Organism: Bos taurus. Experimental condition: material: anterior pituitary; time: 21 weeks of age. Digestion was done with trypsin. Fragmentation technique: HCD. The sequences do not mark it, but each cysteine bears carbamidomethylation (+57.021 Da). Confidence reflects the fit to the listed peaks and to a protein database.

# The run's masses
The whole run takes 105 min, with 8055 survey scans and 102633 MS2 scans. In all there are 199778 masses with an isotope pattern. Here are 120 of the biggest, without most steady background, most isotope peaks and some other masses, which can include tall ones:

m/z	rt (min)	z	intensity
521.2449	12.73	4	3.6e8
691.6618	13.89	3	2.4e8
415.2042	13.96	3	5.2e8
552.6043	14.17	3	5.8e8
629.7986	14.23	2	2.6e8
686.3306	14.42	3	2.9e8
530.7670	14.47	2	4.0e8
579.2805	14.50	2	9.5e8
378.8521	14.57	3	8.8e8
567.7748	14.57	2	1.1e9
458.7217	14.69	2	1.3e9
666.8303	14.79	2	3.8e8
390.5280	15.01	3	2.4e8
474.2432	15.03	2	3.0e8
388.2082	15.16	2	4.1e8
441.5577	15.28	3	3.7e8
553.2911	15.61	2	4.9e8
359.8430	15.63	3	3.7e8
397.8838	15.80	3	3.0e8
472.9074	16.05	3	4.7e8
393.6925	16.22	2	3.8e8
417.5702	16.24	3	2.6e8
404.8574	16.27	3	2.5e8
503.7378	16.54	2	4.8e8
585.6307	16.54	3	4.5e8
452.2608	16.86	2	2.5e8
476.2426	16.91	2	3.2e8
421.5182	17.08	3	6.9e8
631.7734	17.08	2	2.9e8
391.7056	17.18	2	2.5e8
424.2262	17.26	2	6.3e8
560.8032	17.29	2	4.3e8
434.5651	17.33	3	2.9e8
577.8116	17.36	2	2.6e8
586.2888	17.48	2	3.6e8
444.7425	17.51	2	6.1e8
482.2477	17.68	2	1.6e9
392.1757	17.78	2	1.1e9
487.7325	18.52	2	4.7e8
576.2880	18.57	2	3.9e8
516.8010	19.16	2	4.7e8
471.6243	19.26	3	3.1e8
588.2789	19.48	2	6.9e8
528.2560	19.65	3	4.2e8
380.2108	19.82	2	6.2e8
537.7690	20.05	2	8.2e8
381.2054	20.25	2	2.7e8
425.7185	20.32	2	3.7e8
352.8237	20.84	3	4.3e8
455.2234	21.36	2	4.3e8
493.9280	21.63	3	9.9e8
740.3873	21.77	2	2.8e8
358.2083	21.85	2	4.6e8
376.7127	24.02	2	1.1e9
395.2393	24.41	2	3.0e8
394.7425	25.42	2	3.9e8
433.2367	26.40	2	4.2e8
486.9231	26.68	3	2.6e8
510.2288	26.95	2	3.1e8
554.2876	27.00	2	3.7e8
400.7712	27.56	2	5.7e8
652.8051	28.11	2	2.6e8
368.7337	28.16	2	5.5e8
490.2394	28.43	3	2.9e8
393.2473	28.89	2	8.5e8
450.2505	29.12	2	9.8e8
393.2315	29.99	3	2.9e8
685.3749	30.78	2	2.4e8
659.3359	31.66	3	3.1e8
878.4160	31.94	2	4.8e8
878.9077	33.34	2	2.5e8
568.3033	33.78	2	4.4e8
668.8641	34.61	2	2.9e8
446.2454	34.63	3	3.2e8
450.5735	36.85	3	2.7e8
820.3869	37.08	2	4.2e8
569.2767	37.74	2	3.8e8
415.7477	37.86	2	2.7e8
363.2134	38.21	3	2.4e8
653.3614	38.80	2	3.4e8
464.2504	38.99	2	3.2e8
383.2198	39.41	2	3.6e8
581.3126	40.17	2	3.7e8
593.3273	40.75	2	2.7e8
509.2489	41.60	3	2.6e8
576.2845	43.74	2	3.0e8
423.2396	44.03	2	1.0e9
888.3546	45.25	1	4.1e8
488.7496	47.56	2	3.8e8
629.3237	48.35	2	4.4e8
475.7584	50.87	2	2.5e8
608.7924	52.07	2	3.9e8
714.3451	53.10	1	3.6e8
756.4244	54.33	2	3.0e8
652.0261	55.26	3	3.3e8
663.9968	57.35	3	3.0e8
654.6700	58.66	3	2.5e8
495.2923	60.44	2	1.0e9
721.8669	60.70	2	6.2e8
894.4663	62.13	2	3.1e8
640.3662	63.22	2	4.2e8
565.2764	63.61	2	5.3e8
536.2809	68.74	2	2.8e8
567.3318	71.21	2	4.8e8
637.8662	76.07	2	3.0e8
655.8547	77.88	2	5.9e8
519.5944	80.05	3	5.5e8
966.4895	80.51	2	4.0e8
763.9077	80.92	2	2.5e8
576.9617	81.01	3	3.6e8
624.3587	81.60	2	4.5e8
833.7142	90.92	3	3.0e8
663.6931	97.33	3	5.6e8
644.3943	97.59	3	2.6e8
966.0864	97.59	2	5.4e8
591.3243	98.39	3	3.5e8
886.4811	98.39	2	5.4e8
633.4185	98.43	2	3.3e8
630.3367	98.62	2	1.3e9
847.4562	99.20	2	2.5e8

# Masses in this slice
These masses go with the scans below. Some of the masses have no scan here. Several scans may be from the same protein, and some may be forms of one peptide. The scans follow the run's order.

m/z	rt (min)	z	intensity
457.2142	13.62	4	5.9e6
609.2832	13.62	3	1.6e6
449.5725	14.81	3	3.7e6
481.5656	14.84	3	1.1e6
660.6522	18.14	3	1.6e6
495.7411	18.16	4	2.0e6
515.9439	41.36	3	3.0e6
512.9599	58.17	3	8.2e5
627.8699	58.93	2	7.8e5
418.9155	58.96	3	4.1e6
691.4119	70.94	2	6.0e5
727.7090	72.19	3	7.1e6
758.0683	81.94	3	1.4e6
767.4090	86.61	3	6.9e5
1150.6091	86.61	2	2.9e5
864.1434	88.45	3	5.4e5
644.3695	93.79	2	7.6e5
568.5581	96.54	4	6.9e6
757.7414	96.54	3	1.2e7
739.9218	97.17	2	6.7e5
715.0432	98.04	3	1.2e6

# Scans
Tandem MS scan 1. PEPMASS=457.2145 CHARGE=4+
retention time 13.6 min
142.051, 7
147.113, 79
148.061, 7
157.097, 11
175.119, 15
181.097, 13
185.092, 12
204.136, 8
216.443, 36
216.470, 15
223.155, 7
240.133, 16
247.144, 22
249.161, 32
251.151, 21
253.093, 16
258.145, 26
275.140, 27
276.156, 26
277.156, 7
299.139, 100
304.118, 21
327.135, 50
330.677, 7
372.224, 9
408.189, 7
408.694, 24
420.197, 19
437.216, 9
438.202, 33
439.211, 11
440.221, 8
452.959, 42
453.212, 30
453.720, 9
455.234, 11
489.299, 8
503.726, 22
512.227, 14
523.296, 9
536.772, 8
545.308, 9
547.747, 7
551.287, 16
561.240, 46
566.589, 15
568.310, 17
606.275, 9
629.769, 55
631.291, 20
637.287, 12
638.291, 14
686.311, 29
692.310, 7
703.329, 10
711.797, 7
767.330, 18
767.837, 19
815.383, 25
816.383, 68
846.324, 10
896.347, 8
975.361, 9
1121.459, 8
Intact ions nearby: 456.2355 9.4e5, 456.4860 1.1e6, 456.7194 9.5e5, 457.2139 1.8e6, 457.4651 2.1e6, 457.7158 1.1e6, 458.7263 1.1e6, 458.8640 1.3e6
Best match: KYYLHDDREGEGSEK
Match confidence: near certain
From: Thyroid hormone receptor associated protein 3 (THRAP3, A0A3Q1NI32)
Annotated peaks:
YY-CO internal 299.139
y1 147.113
y11++ 629.769
YY internal 327.135
y10++ 561.240
prec-NH3++++ 452.959
b3-NH3 438.202
YL-CO internal 249.161
prec-NH3++++ M+1 453.212
y12++ 686.311
b2-NH3 275.140
y2-H2O 258.145
y2 276.156
y9++ 503.726
LH internal 251.151
y13++ 767.837
b13-NH3++ 767.330
b4 568.310
HD internal 253.093
b4-NH3 551.287
y14+++ 566.589
y13+++ 512.227
b3 455.234
y6 606.275
b3-H2O 437.216
y10 1121.459
YYL internal 440.221
LH-CO internal 223.155
YL internal 277.156

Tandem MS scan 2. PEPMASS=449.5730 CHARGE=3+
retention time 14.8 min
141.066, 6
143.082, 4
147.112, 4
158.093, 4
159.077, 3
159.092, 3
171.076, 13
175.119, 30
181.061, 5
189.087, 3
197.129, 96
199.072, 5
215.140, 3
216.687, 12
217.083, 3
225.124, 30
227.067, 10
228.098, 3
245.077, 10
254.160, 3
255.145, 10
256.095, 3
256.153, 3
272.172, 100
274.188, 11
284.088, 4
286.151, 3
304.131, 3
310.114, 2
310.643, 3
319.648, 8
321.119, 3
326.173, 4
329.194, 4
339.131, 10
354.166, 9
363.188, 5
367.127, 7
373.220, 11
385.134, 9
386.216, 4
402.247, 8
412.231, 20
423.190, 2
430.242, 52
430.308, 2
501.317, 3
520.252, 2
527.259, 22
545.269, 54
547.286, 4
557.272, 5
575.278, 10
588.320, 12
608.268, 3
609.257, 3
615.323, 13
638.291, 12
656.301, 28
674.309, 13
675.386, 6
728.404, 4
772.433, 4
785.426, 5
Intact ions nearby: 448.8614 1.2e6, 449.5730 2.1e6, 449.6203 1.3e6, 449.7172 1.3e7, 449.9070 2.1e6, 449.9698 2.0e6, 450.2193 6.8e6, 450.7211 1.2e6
Best match: ERTSTPSSVQVR
Match confidence: very likely
From: Apoptotic chromatin condensation inducer 1 (ACIN1, A0ABI0NNR2)
Annotated peaks:
y1 175.119
y2 274.188
b5 575.278
y3 402.247
y6 675.386
b5-H2O 557.272
y7 772.433
y1-NH3 158.093
a5 547.286
y4 501.317
b2 286.151

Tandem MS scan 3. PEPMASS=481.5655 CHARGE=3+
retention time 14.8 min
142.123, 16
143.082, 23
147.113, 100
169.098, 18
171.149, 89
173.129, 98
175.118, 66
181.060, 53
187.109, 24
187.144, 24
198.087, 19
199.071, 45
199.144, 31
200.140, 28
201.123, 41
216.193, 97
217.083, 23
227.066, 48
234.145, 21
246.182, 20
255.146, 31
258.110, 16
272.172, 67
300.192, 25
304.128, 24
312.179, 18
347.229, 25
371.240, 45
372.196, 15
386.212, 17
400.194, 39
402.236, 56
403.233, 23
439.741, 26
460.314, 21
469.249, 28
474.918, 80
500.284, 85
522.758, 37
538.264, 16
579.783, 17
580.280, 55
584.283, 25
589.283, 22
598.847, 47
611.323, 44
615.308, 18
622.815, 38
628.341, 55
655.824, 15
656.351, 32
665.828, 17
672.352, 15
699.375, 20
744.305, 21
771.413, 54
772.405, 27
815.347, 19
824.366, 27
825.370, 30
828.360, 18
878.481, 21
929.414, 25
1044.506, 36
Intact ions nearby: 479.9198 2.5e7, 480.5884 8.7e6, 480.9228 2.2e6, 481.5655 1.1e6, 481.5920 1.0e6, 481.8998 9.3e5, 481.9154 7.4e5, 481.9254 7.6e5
Best match: DQRPSCAQEVPR
Match confidence: near certain
From: Sequestosome-1 (SQSTM1, Q32PJ9)
Annotated peaks:
y4 500.284
y2 272.172
y1 175.118
y5 628.341
b2-NH3 227.066
y3 371.240
y5-NH3 611.323
b3 400.194
y2-NH3 255.146
QRPS internal 469.249
b5 584.283
y8-NH3 929.414
b6 744.305
y6 699.375
b7 815.347
y11-NH3++ 655.824
a3 372.196

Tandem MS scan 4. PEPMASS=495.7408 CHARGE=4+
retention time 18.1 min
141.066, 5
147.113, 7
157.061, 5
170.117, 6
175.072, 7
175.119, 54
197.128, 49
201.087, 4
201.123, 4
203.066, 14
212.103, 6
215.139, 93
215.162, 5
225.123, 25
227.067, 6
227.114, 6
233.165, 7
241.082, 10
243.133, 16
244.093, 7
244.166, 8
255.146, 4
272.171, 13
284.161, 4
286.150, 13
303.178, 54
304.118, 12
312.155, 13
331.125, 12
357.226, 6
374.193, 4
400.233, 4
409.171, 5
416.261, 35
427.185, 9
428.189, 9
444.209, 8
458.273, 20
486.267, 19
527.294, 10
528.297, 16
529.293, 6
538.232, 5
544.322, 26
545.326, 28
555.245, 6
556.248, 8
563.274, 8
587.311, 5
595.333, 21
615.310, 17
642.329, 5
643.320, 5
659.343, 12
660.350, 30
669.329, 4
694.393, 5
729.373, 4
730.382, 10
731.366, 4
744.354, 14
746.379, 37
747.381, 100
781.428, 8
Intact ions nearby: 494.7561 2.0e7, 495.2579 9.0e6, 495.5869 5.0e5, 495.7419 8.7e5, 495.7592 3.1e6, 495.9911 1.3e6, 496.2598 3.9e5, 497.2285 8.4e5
Best match: SRLEEEEDPNSVHSVPR
Match confidence: near certain
From: Fibulin-2 (FBLN2, E1BEB4)
Annotated peaks:
y1 175.119
y5 595.333
y4 458.273
b4 486.267
b5 615.310
b6 744.354
y2 272.171
y7 781.428
b2-NH3 227.114
b3 357.226
y6 694.393
a5 587.311
SVP internal 284.161
y2-NH3 255.146

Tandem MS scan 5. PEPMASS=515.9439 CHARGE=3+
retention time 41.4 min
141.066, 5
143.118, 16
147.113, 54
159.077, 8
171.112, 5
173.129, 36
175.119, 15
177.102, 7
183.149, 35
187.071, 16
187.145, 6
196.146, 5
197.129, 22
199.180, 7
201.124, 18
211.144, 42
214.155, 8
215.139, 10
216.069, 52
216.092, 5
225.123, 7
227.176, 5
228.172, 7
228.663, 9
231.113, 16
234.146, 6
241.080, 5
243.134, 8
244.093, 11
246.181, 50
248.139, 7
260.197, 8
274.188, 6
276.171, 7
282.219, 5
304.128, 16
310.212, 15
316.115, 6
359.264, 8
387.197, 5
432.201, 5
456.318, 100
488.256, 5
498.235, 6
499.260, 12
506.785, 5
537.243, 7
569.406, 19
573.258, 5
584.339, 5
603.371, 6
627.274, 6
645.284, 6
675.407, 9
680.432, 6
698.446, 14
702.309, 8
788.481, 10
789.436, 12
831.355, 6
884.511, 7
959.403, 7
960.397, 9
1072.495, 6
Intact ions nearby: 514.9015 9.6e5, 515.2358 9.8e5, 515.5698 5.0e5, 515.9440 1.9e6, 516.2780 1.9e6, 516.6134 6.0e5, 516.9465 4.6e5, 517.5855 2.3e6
Best match: QFKEEGEEIPIVK
Match confidence: near certain
From: Apoptotic chromatin condensation inducer 1 (ACIN1, A0ABI0NNR2)
Annotated peaks:
y4 456.318
y1 147.113
y2 246.181
y5 569.406
PIV internal 310.212
y6 698.446
y4++ 228.663
b8-NH3 960.397
y3 359.264
b6-NH3 702.309
b9-NH3++ 537.243
y2-H2O 228.172
b8-H2O 959.403
a2 248.139
y8 884.511
EEG internal 316.115
b5-NH3 645.284
y6-H2O 680.432
b7-NH3 831.355
b9-H2O 1072.495

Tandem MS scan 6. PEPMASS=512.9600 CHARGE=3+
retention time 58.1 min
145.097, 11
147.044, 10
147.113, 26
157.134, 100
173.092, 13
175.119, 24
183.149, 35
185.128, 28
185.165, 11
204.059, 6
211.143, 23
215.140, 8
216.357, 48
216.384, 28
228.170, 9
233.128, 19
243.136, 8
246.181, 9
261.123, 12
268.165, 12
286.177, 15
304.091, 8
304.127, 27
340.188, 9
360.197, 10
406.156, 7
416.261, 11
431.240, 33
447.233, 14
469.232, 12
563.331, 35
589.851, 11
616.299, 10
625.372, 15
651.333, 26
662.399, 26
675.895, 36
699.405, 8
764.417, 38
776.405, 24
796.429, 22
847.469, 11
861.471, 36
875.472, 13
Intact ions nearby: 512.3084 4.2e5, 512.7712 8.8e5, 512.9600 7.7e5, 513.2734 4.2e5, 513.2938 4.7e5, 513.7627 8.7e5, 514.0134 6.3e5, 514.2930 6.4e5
Best match: RLNAYTGVVFLQR
Match confidence: near certain
From: Fibulin-2 (FBLN2, E1BEB4)
Annotated peaks:
y4 563.331
y5 662.399
b7 776.405
y1 175.119
b8 875.472
y3 416.261
b6++ 360.197

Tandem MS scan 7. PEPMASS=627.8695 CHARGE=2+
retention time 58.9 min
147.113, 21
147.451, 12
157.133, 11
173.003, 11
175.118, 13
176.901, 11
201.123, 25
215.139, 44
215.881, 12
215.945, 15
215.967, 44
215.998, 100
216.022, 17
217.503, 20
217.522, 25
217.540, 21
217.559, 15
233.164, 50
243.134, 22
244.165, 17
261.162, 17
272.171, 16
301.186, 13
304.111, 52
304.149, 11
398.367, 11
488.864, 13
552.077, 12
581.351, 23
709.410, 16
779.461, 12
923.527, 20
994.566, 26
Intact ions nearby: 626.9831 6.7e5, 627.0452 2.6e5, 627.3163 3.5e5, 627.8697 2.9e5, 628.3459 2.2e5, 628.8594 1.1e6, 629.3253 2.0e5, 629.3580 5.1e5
Best match: FIATLQHLVGR
Match confidence: near certain
From: Prolyl endopeptidase (PREP, Q9XTA2)
Annotated peaks:
a2 233.164
y9 994.566
y5 581.351
y8 923.527
b2 261.162
y6 709.410
y1 175.118

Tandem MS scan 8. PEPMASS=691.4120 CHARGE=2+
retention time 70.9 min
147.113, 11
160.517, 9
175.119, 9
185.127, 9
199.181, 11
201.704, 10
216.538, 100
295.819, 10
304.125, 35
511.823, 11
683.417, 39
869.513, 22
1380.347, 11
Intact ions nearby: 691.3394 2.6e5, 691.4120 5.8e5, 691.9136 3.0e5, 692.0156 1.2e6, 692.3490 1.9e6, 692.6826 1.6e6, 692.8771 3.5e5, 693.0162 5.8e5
Best match: ALSQLSVPLGQLR
Match confidence: very likely
From: Conserved oligomeric Golgi complex subunit 2 (COG2, F1MQ89)
Annotated peaks:
y6 683.417
y8 869.513
b2 185.127
y1 175.119

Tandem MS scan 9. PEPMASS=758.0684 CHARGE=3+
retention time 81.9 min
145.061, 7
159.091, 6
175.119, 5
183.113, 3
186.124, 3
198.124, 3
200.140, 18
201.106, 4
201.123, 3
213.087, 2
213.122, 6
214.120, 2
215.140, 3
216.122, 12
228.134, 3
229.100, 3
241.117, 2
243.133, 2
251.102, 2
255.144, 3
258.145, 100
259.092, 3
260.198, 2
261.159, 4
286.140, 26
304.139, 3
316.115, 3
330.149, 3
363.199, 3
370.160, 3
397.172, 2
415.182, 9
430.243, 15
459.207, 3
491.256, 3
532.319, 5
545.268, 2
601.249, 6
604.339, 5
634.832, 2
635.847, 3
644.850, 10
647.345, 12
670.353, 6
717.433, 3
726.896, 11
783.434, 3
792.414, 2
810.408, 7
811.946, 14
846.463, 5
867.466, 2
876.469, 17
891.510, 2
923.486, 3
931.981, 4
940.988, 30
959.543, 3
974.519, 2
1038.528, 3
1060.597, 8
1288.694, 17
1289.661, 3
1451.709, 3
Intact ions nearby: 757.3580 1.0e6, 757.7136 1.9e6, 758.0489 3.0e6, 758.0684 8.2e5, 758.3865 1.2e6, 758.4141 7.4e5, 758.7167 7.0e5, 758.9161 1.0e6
Best match: NVVHQLTVTLEDLYN(deam)GATRK
Match confidence: very likely
From: DnaJ homolog subfamily A member 1 (DNAJA1, Q5E954)
Annotated peaks:
y6 647.345
y7 810.408
y5 532.319
y8 923.486
y9 1038.528
a2 186.124
b2 214.120
b8 891.510
y7-H2O 792.414

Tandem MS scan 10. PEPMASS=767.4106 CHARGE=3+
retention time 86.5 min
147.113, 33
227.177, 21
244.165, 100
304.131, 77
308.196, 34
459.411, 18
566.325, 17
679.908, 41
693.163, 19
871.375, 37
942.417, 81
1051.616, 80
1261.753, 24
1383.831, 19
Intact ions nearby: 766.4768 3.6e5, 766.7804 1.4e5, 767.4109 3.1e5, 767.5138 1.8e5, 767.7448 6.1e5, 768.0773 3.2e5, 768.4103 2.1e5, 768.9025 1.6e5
Best match: DPSSGQEVAAPPLPQLQVLEPK
Match confidence: very likely
From: Apoptotic chromatin condensation inducer 1 (ACIN1, A0ABI0NNR2)
Annotated peaks:
y2 244.165
b10 942.417
y9 1051.616
y12++ 679.908
b9 871.375
PPL internal 308.196
y1 147.113
y11 1261.753

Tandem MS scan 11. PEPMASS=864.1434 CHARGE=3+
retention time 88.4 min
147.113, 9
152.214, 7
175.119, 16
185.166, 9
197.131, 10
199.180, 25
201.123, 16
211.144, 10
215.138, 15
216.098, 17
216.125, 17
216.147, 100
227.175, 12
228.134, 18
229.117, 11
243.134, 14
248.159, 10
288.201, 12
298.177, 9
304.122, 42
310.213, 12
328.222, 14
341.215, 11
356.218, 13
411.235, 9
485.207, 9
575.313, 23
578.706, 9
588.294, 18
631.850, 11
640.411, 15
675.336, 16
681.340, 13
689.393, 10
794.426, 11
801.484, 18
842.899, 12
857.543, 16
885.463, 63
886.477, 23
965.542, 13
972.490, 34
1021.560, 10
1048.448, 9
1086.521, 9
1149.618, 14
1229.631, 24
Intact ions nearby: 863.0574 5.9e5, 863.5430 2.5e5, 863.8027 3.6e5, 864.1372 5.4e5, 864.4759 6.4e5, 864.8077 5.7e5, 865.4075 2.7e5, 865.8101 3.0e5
Best match: ELLLSQHTVQLVGSLSPLSGPADTK
Match confidence: near certain
From: Apoptotic chromatin condensation inducer 1 (ACIN1, A0ABI0NNR2)
Annotated peaks:
y9 885.463
y10 972.490
y13 1229.631
b10++ 575.313
y6 588.294
y7 675.336
a2 215.138
b10 1149.618
a3 328.222
b2 243.134
b3 356.218
b11++ 631.850
VQL internal 341.215
b9 1021.560
y2 248.159
y1 147.113

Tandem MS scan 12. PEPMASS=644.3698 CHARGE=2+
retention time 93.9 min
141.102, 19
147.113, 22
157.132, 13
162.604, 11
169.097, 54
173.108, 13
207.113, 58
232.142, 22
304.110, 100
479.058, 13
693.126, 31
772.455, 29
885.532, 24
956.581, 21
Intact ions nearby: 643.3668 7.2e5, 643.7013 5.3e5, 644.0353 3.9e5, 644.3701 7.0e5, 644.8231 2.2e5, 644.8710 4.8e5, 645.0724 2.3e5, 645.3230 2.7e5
Best match: SFPALAELVAAAK
Match confidence: very likely
From: Conserved oligomeric Golgi complex subunit 2 (COG2, F1MQ89)
Annotated peaks:
a2 207.113
y8 772.455
y9 885.532
y1 147.113
y10 956.581

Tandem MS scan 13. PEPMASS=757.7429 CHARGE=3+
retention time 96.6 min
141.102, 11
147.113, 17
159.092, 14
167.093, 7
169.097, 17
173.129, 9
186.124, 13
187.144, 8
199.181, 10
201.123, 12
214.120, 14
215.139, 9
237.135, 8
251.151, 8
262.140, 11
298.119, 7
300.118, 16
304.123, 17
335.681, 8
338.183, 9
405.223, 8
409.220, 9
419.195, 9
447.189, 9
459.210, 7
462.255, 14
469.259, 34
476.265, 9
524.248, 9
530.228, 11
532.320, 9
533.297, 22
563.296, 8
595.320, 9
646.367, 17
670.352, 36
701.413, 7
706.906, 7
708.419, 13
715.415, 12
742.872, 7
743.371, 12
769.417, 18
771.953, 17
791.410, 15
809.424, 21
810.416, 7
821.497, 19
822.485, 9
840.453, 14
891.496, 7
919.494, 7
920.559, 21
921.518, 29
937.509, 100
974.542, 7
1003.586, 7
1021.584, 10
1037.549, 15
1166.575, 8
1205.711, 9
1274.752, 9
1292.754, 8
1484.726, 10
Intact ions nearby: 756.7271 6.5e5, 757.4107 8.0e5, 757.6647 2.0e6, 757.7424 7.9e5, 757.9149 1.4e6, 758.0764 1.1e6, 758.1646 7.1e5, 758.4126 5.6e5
Compared with scan 9, this peptide measures about 0.98 Da lighter. Shared peaks include that scan's b2, b8 and y5. Shifted by that mass: scan 9's y6 to 646.367, y7 to 809.424, y9 to 1037.549.
Best match: NVVHQLTVTLEDLYNGATRK
Match confidence: very likely
From: DnaJ homolog subfamily A member 1 (DNAJA1, Q5E954)
Annotated peaks:
y7 809.424
y6 646.367
y1 147.113
y9 1037.549
y7-H2O 791.410
b2 214.120
a2 186.124
y5 532.320
y10 1166.575
y7++ 405.223
b9-H2O 974.542
b8 891.496

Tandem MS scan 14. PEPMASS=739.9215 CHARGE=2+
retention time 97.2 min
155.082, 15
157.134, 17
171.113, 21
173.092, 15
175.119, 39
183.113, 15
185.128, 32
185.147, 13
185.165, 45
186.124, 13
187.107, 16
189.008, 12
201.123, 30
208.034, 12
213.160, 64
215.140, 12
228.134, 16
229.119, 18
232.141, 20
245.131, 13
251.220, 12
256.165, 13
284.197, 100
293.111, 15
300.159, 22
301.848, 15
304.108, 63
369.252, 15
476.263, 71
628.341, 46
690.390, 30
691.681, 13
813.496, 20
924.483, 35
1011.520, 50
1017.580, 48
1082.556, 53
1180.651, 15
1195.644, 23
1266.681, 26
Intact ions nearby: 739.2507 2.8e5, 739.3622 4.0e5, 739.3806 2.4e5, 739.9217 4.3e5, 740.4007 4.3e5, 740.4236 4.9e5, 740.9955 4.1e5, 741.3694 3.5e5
Best match: VLALASSFTLPGFR
Match confidence: near certain
From: Holocarboxylase synthetase (HLCS, A0AAA9SJG9)
Annotated peaks:
b3 284.197
y4 476.263
b2 213.160
y10 1082.556
y9 1011.520
a2 185.165
y1 175.119
y8 924.483
LA internal 185.128
y6 690.390
y12 1266.681
y11 1195.644
LA-CO internal 157.134
PG internal 155.082
ALA internal 256.165
TL internal 215.140

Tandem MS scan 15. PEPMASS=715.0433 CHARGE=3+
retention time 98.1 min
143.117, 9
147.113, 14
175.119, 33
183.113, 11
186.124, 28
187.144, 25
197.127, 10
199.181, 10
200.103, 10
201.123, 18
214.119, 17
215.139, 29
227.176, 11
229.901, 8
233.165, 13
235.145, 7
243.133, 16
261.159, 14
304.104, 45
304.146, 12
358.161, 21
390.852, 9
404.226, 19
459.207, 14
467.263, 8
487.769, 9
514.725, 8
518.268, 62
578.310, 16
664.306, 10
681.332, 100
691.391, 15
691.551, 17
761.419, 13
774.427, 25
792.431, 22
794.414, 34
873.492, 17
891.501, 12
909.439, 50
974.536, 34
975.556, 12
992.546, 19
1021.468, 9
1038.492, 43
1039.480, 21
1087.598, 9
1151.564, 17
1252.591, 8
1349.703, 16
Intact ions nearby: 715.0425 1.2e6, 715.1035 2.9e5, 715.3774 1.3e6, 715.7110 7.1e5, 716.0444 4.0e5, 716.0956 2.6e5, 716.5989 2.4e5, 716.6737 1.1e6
Relative to scan 13, the neutral mass is about 128.10 Da lighter. The peaks in common include scan 13's b2 and b8. Shifted by that mass: that scan's y5 to 404.226 (y4 here), y6 to 518.268 (y5 here), y7 to 681.332 (y6 here), y9 to 909.439 (y8 here), y10 to 1038.492 (y9 here).
Best match: NVVHQLTVTLEDLYNGATR
Match confidence: near certain
From: DnaJ homolog subfamily A member 1 (DNAJA1, Q5E954)
Annotated peaks:
y6 681.332
y5 518.268
y8 909.439
y9 1038.492
y7 794.414
b9-H2O 974.536
y1 175.119
LT internal 215.139
a2 186.124
LT-CO internal 187.144
b7-H2O 774.427
b7 792.431
LED internal 358.161
b9 992.546
y4 404.226
TV internal 201.123
b2 214.119
b8-H2O 873.492
y10 1151.564
b5 578.310
b12 1349.703
LE internal 243.133
b6 691.391
TLED internal 459.207
b8 891.501
TV-H2O internal 183.113
y6-NH3 664.306
LT-H2O internal 197.127
b9-H2O++ 487.769
y9-NH3 1021.468

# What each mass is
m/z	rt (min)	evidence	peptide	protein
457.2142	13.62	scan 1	KYYLHDDREGEGSEK	THRAP3
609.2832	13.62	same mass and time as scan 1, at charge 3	KYYLHDDREGEGSEK	THRAP3
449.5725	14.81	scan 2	ERTSTPSSVQVR	ACIN1
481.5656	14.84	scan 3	DQRPSCAQEVPR	SQSTM1
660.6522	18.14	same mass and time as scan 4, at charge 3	SRLEEEEDPNSVHSVPR	FBLN2
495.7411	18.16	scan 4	SRLEEEEDPNSVHSVPR	FBLN2
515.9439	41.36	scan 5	QFKEEGEEIPIVK	ACIN1
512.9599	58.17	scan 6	RLNAYTGVVFLQR	FBLN2
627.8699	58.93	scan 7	FIATLQHLVGR	PREP
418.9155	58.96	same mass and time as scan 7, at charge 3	FIATLQHLVGR	PREP
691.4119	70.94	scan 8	ALSQLSVPLGQLR	COG2
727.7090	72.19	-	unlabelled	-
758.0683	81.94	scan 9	NVVHQLTVTLEDLYN(deam)GATRK	DNAJA1
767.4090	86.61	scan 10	DPSSGQEVAAPPLPQLQVLEPK	ACIN1
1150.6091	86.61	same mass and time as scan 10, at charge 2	DPSSGQEVAAPPLPQLQVLEPK	ACIN1
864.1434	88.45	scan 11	ELLLSQHTVQLVGSLSPLSGPADTK	ACIN1
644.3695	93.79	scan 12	SFPALAELVAAAK	COG2
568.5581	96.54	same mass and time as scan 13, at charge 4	NVVHQLTVTLEDLYNGATRK	DNAJA1
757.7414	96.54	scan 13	NVVHQLTVTLEDLYNGATRK	DNAJA1
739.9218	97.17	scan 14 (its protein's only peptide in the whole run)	VLALASSFTLPGFR	HLCS (rests on one peptide)
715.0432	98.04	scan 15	NVVHQLTVTLEDLYNGATR	DNAJA1

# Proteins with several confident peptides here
- Scans 2, 5, 10 and 11: 4 peptides of Apoptotic chromatin condensation inducer 1 (ACIN1, A0ABI0NNR2). These scans cover residues 303-315, 462-486 and 667-700 of its 1334 residues.
- Scans 4 and 6: 2 peptides of Fibulin-2 (FBLN2, E1BEB4). These scans cover residues 391-407 and 1157-1169 of its 1207 residues.
- Scans 8 and 12: 2 peptides of Conserved oligomeric Golgi complex subunit 2 (COG2, F1MQ89). These scans cover residues 84-96 and 719-731 of its 739 residues.
- Scans 9, 13 and 15: 2 peptides of DnaJ homolog subfamily A member 1 (DNAJA1, Q5E954). These scans cover residues 106-125 of its 397 residues.